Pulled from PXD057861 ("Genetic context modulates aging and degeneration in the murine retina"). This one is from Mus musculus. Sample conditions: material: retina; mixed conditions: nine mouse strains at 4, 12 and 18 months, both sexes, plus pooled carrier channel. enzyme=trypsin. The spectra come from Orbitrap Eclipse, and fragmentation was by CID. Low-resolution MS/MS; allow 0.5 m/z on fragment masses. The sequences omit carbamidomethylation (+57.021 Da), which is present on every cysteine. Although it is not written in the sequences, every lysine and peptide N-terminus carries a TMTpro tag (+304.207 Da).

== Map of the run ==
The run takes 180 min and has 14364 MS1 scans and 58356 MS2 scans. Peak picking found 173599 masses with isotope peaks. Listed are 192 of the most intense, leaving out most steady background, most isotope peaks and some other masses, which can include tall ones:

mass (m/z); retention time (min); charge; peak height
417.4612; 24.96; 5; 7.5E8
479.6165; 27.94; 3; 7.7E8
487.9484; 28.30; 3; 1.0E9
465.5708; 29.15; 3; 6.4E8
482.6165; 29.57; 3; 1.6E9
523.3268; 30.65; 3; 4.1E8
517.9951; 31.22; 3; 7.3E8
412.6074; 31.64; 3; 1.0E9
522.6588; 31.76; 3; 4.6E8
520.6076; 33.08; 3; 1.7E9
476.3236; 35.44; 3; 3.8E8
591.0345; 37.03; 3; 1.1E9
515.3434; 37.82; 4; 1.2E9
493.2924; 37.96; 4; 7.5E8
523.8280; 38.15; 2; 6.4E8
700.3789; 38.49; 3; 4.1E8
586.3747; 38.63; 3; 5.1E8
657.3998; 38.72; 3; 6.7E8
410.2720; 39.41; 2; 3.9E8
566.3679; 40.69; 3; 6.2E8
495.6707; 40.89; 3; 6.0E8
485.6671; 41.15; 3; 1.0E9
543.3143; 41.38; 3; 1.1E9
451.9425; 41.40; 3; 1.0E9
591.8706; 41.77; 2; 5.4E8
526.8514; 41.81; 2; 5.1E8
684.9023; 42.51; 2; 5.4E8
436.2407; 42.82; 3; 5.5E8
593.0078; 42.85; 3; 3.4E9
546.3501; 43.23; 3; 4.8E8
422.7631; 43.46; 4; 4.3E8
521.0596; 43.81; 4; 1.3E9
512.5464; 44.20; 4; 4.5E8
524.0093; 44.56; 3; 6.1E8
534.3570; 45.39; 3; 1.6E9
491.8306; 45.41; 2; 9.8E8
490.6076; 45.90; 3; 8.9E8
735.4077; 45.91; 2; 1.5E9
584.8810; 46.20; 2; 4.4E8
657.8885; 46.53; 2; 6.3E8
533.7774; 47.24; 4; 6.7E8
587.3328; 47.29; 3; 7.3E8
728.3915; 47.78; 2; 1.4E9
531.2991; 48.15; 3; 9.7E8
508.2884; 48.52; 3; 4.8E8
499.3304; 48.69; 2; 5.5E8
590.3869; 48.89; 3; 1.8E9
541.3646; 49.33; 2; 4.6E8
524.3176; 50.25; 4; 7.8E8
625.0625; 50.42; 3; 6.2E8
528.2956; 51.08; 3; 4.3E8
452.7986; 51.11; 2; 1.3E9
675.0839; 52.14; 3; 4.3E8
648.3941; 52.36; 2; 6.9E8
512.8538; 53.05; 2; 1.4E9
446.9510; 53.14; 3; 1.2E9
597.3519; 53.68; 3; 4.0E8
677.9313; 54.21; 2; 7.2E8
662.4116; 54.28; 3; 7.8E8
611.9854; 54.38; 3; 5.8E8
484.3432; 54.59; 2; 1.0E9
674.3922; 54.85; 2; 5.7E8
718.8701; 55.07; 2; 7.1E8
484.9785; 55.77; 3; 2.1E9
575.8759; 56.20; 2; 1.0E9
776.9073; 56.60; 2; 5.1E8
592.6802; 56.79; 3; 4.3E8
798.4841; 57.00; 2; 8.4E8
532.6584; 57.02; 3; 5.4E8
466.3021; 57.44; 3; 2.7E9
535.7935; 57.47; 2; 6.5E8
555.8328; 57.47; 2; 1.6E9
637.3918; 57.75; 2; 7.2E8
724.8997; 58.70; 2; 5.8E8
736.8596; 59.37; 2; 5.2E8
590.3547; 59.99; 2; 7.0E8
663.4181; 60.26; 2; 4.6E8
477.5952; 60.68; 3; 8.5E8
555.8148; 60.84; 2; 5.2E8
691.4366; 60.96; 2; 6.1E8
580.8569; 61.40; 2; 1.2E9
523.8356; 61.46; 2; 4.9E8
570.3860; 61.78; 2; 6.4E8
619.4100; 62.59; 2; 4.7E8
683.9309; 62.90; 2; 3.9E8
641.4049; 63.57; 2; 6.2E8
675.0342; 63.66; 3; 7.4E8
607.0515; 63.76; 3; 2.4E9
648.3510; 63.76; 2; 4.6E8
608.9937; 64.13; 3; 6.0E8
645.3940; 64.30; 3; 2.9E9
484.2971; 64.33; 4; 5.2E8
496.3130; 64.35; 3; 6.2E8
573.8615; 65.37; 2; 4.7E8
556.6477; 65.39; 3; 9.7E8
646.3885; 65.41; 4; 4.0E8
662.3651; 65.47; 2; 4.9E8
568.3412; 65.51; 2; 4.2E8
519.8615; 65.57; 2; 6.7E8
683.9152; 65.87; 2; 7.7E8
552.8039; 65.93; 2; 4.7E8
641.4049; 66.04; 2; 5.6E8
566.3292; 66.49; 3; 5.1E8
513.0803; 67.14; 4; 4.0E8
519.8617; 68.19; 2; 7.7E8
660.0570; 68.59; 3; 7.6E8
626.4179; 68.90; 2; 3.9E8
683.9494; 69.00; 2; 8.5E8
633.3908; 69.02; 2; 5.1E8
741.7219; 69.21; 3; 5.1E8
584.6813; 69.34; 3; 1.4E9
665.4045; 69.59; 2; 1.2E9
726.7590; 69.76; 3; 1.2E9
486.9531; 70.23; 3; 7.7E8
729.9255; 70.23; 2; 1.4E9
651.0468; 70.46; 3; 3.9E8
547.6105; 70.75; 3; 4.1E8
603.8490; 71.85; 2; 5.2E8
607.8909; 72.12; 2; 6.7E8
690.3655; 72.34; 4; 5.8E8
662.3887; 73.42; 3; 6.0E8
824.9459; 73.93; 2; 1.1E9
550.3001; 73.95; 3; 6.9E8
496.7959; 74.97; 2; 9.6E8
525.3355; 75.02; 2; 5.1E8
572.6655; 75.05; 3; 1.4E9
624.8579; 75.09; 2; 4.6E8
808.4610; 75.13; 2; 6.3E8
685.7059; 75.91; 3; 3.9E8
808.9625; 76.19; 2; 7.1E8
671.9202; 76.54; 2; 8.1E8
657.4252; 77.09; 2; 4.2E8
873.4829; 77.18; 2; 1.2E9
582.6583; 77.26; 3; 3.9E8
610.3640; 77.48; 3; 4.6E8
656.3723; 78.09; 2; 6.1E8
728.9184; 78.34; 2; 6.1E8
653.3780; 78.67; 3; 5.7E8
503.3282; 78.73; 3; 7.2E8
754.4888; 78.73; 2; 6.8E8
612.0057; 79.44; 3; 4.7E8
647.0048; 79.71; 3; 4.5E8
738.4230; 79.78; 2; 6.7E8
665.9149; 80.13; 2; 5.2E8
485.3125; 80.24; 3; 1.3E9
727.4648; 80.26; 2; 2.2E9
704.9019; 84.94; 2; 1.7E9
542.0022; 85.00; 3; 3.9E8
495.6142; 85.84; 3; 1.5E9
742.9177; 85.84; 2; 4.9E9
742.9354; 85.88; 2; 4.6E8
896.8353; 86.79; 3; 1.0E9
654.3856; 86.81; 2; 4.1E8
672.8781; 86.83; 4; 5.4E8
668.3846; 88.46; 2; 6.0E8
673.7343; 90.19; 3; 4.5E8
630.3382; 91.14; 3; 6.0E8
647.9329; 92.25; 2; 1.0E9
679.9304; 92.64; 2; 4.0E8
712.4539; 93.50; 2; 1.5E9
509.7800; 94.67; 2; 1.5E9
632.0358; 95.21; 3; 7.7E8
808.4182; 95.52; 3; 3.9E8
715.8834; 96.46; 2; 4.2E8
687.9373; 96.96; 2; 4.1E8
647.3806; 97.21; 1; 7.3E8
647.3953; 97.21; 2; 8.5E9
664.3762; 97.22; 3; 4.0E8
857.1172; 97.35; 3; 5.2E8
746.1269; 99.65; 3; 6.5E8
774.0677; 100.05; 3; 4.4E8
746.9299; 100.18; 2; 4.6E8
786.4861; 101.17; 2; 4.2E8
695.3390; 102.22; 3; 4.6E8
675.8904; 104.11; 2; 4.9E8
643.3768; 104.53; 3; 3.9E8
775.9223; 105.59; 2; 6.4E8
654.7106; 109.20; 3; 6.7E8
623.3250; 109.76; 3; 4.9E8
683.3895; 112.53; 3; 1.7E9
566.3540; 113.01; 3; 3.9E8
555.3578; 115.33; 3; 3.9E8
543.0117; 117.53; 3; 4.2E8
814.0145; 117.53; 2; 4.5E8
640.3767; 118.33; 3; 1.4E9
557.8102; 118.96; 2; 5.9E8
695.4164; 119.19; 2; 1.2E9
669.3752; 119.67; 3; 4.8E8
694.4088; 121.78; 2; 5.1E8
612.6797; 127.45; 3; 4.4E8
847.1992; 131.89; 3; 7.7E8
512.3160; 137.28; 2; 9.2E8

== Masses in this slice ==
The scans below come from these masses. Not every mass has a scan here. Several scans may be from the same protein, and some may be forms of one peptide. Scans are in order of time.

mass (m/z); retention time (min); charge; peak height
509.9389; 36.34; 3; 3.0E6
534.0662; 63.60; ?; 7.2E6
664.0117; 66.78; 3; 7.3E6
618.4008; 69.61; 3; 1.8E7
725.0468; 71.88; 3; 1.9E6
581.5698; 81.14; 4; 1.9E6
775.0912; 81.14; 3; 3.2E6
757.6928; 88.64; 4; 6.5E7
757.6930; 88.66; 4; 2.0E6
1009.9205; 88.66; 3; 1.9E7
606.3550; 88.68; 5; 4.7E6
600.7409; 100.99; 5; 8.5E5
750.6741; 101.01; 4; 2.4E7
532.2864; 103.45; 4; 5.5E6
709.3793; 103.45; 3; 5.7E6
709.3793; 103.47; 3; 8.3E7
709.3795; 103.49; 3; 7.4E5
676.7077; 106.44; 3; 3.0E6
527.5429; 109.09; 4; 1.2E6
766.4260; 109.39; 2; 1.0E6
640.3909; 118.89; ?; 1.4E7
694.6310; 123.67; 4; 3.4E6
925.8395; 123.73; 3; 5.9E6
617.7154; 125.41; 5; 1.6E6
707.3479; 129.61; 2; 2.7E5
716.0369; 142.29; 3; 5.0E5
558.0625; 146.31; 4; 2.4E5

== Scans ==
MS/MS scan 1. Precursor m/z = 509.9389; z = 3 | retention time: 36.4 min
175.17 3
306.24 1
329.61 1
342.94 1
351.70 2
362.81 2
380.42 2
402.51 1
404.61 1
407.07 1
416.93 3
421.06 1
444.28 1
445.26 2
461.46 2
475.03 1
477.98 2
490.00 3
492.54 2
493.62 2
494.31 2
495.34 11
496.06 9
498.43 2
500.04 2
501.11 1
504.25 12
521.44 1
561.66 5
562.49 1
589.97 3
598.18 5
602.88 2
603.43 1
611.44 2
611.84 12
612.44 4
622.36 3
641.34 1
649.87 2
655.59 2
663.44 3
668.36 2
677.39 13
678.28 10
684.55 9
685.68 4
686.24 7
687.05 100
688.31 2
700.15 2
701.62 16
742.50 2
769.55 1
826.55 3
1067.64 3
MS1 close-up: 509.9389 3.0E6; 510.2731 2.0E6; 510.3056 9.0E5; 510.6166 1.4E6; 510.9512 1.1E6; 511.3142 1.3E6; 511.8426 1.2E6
Interpreted peaks: 175.17 y1 | 495.34 b7-H2O++ | 561.66 b8++ | 611.84 b9++ | 622.36 y5 | 677.39 b10++ | 684.55 b4-H2O | 685.68 b4-H2O M+1 | 826.55 y7 | 1067.64 y10
Candidate sequences:
- RPGSGFTNTMR | 0.99

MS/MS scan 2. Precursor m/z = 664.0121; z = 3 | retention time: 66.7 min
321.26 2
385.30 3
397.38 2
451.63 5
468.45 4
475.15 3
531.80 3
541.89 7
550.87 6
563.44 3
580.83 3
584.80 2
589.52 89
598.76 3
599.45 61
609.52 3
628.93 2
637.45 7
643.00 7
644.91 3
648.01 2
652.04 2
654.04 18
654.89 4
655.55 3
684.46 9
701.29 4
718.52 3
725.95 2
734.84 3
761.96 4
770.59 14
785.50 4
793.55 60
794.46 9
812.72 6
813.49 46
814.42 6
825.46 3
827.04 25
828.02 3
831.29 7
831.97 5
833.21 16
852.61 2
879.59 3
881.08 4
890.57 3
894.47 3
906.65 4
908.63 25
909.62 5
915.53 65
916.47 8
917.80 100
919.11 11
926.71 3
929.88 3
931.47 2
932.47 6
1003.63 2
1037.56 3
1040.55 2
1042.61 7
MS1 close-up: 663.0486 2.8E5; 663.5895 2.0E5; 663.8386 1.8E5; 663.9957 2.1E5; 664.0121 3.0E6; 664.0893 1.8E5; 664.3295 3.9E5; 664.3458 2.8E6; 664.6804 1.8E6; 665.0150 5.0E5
Interpreted peaks: 397.38 y7++ | 468.45 b1 | 589.52 y10++ | 599.45 b7++ | 609.52 y5 | 654.04 y11++ | 684.46 b3 | 718.52 y12++ | 770.59 b11++ | 793.55 y7 | 794.46 y7 M+1 | 813.49 b4 | 814.42 b4 M+1 | 827.04 b12++ | 908.63 y8 or b13++ | 926.71 b5
Candidate sequences:
- YSEELRDPSSALYR | 0.99

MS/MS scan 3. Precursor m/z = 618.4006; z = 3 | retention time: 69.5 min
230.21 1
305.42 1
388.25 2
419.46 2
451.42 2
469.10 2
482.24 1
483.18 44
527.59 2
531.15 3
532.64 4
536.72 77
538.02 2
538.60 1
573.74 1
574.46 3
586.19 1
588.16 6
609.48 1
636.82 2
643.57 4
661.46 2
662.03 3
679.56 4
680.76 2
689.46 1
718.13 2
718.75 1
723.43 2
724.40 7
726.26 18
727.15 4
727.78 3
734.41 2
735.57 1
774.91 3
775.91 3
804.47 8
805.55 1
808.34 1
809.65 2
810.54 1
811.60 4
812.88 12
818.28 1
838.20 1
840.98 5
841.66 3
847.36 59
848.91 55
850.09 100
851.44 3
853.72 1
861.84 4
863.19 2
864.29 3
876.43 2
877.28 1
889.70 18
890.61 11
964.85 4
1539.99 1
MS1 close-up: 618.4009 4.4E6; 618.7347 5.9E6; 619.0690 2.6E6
Interpreted peaks: 483.18 b3++ | 532.64 b2 | 536.72 b6+++ | 588.16 b5++ | 679.56 y3 | 680.76 y3 M+1 | 718.13 y7++ | 804.47 b6++ | 889.70 y5 | 890.61 y5 M+1 | 964.85 b3
Candidate sequences:
- NLKPIKPM | 0.99

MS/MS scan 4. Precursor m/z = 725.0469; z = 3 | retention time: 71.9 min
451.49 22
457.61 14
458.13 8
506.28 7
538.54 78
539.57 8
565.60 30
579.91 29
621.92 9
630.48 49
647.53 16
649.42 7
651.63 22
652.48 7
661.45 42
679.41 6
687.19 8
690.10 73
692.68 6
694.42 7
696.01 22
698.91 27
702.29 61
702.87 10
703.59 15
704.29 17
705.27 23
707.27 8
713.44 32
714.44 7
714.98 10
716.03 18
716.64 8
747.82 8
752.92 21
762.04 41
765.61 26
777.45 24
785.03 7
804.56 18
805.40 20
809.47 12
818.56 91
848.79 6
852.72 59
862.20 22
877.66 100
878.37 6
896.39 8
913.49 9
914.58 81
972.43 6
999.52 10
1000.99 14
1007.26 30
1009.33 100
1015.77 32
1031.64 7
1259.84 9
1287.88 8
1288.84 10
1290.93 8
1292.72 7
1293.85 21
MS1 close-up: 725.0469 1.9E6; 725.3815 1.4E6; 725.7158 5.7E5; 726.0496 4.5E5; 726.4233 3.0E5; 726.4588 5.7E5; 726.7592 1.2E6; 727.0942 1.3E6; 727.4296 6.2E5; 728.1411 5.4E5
Interpreted peaks: 451.49 y1 | 458.13 b5++ | 506.28 b6++ | 538.54 y2 | 539.57 y2 M+1 | 565.60 b2 | 579.91 b7++ | 630.48 y8++ | 651.63 y3 | 661.45 b8++ | 696.01 b9-H2O++ | 698.91 y9++ | 705.27 b9++ | 762.04 b10++ | 765.61 y4 | 777.45 b4 | 805.40 y11++ | 818.56 b11++ | 852.72 y5 | 862.20 b12++ | 914.58 b5 | 1015.77 y6 | 1259.84 y8
Candidate sequences:
- MEPDHPFYSNISK | 0.99

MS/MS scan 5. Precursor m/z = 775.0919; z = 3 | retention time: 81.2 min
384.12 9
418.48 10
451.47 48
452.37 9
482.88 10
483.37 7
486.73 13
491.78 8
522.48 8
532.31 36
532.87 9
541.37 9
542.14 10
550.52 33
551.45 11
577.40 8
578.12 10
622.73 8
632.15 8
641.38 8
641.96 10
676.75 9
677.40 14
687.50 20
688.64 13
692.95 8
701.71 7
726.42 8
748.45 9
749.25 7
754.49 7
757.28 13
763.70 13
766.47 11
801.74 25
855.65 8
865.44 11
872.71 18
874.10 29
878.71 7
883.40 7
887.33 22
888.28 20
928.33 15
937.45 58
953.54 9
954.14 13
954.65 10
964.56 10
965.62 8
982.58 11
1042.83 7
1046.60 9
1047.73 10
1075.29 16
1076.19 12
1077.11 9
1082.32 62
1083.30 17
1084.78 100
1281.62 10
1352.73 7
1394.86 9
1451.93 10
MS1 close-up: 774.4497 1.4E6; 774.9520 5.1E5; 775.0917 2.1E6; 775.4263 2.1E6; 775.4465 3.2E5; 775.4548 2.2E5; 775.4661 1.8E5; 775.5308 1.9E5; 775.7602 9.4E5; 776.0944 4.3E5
Interpreted peaks: 418.48 b1 | 451.47 y1 | 452.37 y1 M+1 | 491.78 b6++ | 550.52 y2 | 551.45 y2 M+1 | 641.38 b9++ | 687.50 y3 | 726.42 b11++ | 801.74 y4 | 855.65 y5-NH3 | 872.71 y5 | 878.71 b14-H2O++ | 928.33 b15-H2O++ | 937.45 b15++ | 953.54 y15++ | 954.65 y6-NH3 or a6 | 964.56 b6-H2O | 982.58 b6 | 1042.83 y7 | 1281.62 b9 | 1352.73 b10 | 1451.93 b11
Candidate sequences:
- ICSSETVAEAVANHVK | 0.99

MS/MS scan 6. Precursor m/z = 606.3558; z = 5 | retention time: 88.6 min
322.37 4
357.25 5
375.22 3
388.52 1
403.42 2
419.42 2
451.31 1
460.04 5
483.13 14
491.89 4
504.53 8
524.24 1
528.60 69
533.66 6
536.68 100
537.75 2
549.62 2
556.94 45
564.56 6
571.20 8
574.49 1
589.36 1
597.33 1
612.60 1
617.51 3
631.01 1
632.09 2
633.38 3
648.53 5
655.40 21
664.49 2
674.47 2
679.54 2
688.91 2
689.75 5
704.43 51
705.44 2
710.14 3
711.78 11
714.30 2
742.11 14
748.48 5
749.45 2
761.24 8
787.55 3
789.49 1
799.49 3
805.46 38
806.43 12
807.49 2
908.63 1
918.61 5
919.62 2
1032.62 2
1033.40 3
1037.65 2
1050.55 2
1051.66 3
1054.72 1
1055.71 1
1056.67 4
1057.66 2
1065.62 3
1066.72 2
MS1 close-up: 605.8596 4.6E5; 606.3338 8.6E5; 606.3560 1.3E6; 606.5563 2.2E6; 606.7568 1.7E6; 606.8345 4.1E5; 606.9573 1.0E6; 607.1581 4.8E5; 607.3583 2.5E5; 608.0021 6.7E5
Interpreted peaks: 357.25 y3-H2O | 403.42 y7++ | 460.04 y8++ | 483.13 b3++ | 633.38 y5 | 655.40 b9+++ | 704.43 b10+++ | 711.78 y12++ | 742.11 b11+++ | 748.48 y6 | 749.45 y6 M+1 | 787.55 y7-H2O | 805.46 y7 | 806.43 y7 M+1 | 918.61 y8 | 919.62 y8 M+1 | 1065.62 y9 | 1066.72 y9 M+1
Candidate sequences:
- NLKPIKPMQFLGDEETVR | 0.99

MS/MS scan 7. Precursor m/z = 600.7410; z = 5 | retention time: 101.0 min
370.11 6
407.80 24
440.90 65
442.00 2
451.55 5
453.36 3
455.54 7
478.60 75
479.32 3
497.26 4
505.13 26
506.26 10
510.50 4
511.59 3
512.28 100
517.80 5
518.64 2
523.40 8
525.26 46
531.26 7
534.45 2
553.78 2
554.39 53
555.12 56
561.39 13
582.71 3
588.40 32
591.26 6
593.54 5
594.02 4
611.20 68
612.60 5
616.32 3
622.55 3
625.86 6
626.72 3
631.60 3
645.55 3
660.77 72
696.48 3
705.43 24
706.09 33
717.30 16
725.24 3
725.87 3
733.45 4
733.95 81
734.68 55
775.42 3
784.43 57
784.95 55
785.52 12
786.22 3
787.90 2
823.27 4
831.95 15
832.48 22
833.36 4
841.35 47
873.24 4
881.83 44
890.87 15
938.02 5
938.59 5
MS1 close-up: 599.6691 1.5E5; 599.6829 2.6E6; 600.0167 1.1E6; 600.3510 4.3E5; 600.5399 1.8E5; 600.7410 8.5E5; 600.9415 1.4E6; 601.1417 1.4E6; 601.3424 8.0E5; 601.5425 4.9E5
Interpreted peaks: 505.13 b4++ | 523.40 y14+++ | 554.39 b5++ | 561.39 y15+++ | 611.20 b6++ | 660.77 b7++ | 705.43 y12++ | 717.30 b8++ | 733.95 y13++ | 784.43 y14++ | 831.95 y15-H2O++ | 841.35 y15++ | 890.87 y16++
Candidate sequences:
- KGDVVIVLTGWRPGSGFTNTMR | 0.99

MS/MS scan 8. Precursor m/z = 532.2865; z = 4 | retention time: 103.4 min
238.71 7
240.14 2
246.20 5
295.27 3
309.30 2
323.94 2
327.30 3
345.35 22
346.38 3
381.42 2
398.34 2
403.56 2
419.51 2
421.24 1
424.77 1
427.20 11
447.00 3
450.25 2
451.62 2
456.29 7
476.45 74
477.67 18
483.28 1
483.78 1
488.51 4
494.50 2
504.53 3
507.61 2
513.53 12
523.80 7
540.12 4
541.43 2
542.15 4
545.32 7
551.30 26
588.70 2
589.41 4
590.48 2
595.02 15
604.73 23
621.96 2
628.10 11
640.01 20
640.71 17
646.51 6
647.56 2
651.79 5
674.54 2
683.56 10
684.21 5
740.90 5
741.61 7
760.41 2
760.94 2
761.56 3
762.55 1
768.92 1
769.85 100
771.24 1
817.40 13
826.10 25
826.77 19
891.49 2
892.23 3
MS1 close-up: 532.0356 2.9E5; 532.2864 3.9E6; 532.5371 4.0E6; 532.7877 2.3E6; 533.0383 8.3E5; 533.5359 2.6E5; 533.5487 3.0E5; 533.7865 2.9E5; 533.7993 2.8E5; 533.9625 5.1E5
Interpreted peaks: 246.20 y2 | 327.30 y3-H2O | 345.35 y3 | 427.20 b4++ | 476.45 y4 | 589.41 y5 | 604.73 b7++ | 640.01 b8++ | 646.51 y6 | 647.56 y6 M+1 | 683.56 b9++ | 761.56 y7 | 762.55 y7 M+1 | 769.85 b11++ | 817.40 b12-H2O++ or b12-NH3++ | 826.10 b12++
Candidate sequences:
- RFDEILEASDGIMVAR | 0.99

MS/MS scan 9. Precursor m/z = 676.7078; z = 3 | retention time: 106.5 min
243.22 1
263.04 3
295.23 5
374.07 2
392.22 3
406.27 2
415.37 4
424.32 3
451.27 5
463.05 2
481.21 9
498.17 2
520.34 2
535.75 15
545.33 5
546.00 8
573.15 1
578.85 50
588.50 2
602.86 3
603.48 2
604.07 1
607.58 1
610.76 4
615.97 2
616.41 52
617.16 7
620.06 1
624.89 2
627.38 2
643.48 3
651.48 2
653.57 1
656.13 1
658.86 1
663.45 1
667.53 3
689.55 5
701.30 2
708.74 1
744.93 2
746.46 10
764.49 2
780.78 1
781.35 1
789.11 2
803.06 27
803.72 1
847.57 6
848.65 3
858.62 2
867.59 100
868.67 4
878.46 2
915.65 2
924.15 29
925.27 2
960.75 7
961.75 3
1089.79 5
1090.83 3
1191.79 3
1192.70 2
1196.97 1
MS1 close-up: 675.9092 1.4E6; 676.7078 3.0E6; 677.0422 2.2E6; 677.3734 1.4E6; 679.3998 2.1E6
Interpreted peaks: 295.23 y2 | 424.32 y3 | 624.89 b9++ | 651.48 y5 | 689.55 b10++ | 746.46 b11++ | 803.06 b12++ | 858.62 b13-H2O++ | 867.59 b13++ | 924.15 b14++
Candidate sequences:
- GIIQHAPNLENIELY | 0.99

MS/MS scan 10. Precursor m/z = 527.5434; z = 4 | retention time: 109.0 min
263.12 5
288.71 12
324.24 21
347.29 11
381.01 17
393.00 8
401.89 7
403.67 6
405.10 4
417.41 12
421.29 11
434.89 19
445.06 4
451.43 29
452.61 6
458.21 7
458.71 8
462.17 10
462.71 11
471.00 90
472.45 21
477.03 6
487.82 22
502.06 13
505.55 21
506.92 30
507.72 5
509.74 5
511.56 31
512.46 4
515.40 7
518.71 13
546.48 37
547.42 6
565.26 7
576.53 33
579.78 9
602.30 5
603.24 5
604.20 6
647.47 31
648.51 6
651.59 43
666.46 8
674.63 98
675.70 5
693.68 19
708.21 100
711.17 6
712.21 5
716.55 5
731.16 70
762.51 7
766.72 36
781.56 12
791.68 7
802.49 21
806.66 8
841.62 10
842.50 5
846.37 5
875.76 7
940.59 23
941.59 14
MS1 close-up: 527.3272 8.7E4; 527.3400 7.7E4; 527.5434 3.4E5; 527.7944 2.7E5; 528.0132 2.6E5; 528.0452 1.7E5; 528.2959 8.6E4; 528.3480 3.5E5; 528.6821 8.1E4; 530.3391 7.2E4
Interpreted peaks: 347.29 y5++ | 381.01 b5++ | 417.41 y3 | 487.82 y11+++ | 505.55 b2 | 511.56 y12+++ | 546.48 y4 | 547.42 y4 M+1 | 576.53 b3 | 647.47 b4 | 648.51 b4 M+1 | 651.59 b9++ | 674.63 y10++ | 693.68 y5 | 708.21 b10++ | 731.16 y11++ | 766.72 y12++ | 781.56 b11++ | 806.66 y6 | 846.37 b12++
Candidate sequences:
- AEAAIYHLQLFEELR | 0.99

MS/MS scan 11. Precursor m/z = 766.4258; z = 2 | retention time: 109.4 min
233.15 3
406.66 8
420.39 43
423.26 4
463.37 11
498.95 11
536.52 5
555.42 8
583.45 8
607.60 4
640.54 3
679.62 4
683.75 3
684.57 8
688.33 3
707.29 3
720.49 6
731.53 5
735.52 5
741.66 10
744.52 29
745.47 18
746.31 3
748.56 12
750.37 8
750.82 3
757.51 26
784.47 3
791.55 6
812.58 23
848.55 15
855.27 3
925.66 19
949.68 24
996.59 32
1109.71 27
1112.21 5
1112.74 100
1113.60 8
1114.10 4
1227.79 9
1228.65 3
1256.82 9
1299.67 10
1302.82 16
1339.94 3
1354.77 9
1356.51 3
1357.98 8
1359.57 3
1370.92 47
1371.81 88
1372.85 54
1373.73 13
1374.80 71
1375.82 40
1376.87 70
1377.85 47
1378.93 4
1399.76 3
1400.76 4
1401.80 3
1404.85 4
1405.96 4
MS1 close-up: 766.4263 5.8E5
Interpreted peaks: 420.39 b1 | 423.26 y3 | 536.52 y4 | 555.42 a2 | 583.45 b2 | 607.60 y5 | 684.57 b3 | 720.49 y6 | 741.66 b4 | 757.51 precursor-H2O++ | 784.47 a5 | 791.55 y7 | 812.58 b5 | 848.55 y8 | 925.66 b6 | 949.68 y9 | 996.59 b7 | 1109.71 b8 | 1112.74 y10 | 1113.60 y10 M+1 | 1256.82 b9 | 1339.94 b10-H2O | 1357.98 b10
Candidate sequences:
- DYTGALALFTR | 0.99

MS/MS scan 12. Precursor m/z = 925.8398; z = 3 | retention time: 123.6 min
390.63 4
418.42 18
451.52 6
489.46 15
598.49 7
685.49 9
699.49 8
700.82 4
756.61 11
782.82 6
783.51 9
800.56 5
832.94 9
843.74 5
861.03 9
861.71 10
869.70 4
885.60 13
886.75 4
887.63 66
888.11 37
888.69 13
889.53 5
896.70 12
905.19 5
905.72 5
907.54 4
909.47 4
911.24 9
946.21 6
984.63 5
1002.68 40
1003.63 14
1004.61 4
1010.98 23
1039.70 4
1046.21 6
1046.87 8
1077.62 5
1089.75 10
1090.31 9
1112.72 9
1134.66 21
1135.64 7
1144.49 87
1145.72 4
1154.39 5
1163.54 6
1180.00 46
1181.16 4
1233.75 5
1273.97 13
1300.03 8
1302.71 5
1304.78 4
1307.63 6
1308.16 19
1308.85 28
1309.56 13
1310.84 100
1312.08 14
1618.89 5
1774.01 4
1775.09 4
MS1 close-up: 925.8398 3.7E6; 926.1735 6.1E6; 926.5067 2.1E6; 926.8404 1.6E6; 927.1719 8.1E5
Interpreted peaks: 418.42 b1 | 451.52 y1 | 489.46 b2 | 598.49 y2 | 685.49 y3 | 699.49 b4 | 756.61 y4 | 800.56 b5 | 869.70 b6-H2O | 885.60 b16++ | 887.63 b6 or y15++ | 907.54 y5 | 984.63 b7-H2O | 1002.68 b7 | 1003.63 b7 M+1 | 1010.98 b18++ | 1046.21 b19++ | 1077.62 y7 | 1089.75 b20++ | 1134.66 y8 | 1135.64 y8 M+1 | 1144.49 y20++ | 1154.39 b21-H2O++ | 1180.00 y21++ | 1233.75 y9 | 1304.78 y10 | 1774.01 y15 | 1775.09 y15 M+1
Candidate sequences:
- LAPITSDPTEAAAVGAVEASFK, carrying a sodium ion in place of a proton (+21.982 Da) at an undetermined site | 0.90

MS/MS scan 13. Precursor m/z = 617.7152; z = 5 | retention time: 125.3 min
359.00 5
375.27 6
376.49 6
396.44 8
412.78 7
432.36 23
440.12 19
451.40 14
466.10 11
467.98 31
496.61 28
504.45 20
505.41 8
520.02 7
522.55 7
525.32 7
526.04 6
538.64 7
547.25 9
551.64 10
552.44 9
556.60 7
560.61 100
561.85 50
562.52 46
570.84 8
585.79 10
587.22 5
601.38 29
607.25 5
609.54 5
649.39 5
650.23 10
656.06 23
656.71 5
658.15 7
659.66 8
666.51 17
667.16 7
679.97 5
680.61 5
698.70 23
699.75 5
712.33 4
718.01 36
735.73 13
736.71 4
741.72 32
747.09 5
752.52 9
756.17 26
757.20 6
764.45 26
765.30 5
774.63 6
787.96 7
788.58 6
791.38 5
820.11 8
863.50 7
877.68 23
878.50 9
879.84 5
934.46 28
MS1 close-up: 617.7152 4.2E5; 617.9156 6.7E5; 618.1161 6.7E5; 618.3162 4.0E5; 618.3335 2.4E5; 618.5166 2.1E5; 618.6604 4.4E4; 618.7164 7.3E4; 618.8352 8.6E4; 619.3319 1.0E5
Interpreted peaks: no ion series assigned
Candidate sequences: not identified

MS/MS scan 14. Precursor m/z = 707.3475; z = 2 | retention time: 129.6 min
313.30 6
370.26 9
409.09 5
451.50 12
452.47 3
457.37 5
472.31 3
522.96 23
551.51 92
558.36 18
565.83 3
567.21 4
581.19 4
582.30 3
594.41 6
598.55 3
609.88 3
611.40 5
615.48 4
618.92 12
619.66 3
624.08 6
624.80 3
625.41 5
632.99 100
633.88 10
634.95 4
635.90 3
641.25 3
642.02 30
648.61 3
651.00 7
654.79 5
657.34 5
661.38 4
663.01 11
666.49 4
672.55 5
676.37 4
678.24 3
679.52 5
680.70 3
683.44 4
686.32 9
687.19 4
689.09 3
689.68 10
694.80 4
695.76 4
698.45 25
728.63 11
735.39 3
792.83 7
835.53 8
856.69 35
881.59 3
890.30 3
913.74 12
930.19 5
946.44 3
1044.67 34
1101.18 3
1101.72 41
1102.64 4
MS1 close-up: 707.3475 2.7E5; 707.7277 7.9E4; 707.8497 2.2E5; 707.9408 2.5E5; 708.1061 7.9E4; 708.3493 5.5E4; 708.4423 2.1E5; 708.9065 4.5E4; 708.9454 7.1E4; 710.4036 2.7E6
Interpreted peaks: 313.30 y2 | 370.26 y3 | 558.36 y5 | 615.48 b2 | 686.32 y6 | 687.19 y6 M+1 | 698.45 precursor-H2O++ | 728.63 b3 | 856.69 b4 | 913.74 b5 | 1044.67 b6 | 1101.72 b7 | 1102.64 b7 M+1
Candidate sequences:
- YFLQGMGYM | 0.99

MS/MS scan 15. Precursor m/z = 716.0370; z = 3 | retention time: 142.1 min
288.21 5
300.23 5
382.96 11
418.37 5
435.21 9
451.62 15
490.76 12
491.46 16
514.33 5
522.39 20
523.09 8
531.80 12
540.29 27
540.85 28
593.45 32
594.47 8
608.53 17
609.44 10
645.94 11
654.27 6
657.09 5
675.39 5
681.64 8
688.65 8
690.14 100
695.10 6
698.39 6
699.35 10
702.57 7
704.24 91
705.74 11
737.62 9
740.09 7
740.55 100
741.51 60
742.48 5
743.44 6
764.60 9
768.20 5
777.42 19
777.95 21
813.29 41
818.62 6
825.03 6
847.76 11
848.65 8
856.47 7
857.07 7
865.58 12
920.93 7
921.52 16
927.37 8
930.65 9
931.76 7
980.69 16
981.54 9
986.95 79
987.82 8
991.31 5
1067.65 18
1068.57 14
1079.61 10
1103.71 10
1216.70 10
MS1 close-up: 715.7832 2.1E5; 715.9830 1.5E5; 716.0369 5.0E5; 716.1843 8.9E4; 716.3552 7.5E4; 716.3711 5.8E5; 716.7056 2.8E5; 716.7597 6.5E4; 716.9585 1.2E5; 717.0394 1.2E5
Interpreted peaks: 288.21 y2 | 418.37 y3-NH3 | 522.39 y4 | 593.45 y5 | 594.47 y5 M+1 | 608.53 b3 | 695.10 b10-H2O++ | 704.24 b10++ | 705.74 y12++ | 737.62 b4 | 740.55 y6 | 741.51 y6 M+1 | 777.42 b11++ | 813.29 b12++ | 856.47 b13++ | 865.58 b5 | 980.69 b6 | 981.54 b6 M+1 | 986.95 b15++ | 1067.65 y9 | 1068.57 y9 M+1 | 1079.61 b7
Candidate sequences:
- FGVEQDVD(-h2o)MVFASFIR | 0.85

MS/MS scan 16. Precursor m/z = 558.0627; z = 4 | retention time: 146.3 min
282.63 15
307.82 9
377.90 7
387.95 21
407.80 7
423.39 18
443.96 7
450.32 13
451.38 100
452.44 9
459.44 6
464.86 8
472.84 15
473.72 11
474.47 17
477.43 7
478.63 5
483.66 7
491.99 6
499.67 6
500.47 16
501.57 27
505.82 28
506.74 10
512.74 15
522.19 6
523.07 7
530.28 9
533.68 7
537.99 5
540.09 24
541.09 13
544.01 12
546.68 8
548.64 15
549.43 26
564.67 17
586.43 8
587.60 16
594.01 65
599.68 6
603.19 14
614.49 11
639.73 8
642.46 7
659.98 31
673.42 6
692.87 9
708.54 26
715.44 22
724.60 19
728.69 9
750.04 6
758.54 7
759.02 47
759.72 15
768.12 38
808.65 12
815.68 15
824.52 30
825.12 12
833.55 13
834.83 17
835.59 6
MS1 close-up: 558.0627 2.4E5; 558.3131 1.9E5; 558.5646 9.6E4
Interpreted peaks: 451.38 y1 | 452.44 y1 M+1 | 501.57 b2 | 537.99 b7++ | 564.67 y2 | 614.49 b3 | 642.46 y8++ | 659.98 b9++ | 724.60 b10++ | 728.69 y10++ | 759.02 b11-H2O++ | 768.12 b11++ | 808.65 y11++ | 824.52 b12-H2O++ | 833.55 b12++
Candidate sequences:
- PVICATQMLESMIK | 0.99

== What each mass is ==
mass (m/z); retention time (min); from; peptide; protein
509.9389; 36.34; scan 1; RPGSGFTNTMR; Pkm
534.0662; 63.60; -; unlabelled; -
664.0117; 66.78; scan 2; YSEELRDPSSALYR; Impg2
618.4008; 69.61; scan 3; NLKPIKPM; Pgam1
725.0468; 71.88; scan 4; MEPDHPFYSNISK; Pgam1
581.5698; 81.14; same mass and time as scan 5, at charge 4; ICSSETVAEAVANHVK; Impg2
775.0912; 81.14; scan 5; ICSSETVAEAVANHVK; Impg2
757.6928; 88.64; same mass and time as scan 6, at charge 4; NLKPIKPMQFLGDEETVR; Pgam1
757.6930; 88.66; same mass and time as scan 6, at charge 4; NLKPIKPMQFLGDEETVR; Pgam1
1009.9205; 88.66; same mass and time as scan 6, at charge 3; NLKPIKPMQFLGDEETVR; Pgam1
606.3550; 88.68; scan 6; NLKPIKPMQFLGDEETVR; Pgam1
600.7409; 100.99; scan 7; KGDVVIVLTGWRPGSGFTNTMR; Pkm
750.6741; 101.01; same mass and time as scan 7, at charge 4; KGDVVIVLTGWRPGSGFTNTMR; Pkm
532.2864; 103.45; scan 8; RFDEILEASDGIMVAR; Pkm
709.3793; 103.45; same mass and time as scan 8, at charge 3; RFDEILEASDGIMVAR; Pkm
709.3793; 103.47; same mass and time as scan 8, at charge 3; RFDEILEASDGIMVAR; Pkm
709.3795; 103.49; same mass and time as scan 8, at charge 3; RFDEILEASDGIMVAR; Pkm
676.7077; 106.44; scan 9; GIIQHAPNLENIELY; Ndrg2
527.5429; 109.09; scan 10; AEAAIYHLQLFEELR; Pkm
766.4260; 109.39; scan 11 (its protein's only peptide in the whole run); DYTGALALFTR; F8a1 (rests on one peptide)
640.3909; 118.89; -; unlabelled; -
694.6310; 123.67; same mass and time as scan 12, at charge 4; LAPITSDPTEAAAVGAVEASFK with a sodium ion in place of a proton (+21.982 Da) (unlocalised); Pkm
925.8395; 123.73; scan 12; LAPITSDPTEAAAVGAVEASFK with a sodium ion in place of a proton (+21.982 Da) (unlocalised); Pkm
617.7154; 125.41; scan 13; unlabelled; -
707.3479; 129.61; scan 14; YFLQGMGYM; Ndrg2 (or a close relative)
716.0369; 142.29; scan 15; FGVEQDVD(-h2o)MVFASFIR; Pkm
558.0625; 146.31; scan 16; PVICATQMLESMIK; Pkm

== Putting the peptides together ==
- Scans 1, 7, 8, 10, 12, 15 and 16: 7 peptides of Pyruvate kinase PKM (Pkm, P52480). These scans cover residues 231-246, 279-294, 323-336, 385-399, 401-422 and 505-526 of its 531 residues.
- Scans 2 and 5: 2 peptides of Interphotoreceptor matrix proteoglycan 2 (Impg2, Q80XH2). These scans cover residues 84-99 and 250-263 of its 1243 residues.
- Scans 3, 4 and 6: 3 peptides of Phosphoglycerate mutase 1 (Pgam1, Q9DBJ1). These scans cover residues 126-138 and 223-240 of its 254 residues.
- Scans 9 and 14: 2 peptides of Protein NDRG2 (Ndrg2, Q9QYG0). These scans cover residues 219-233 and 309-317 of its 371 residues. 1 of the peptides could also come from a close relative.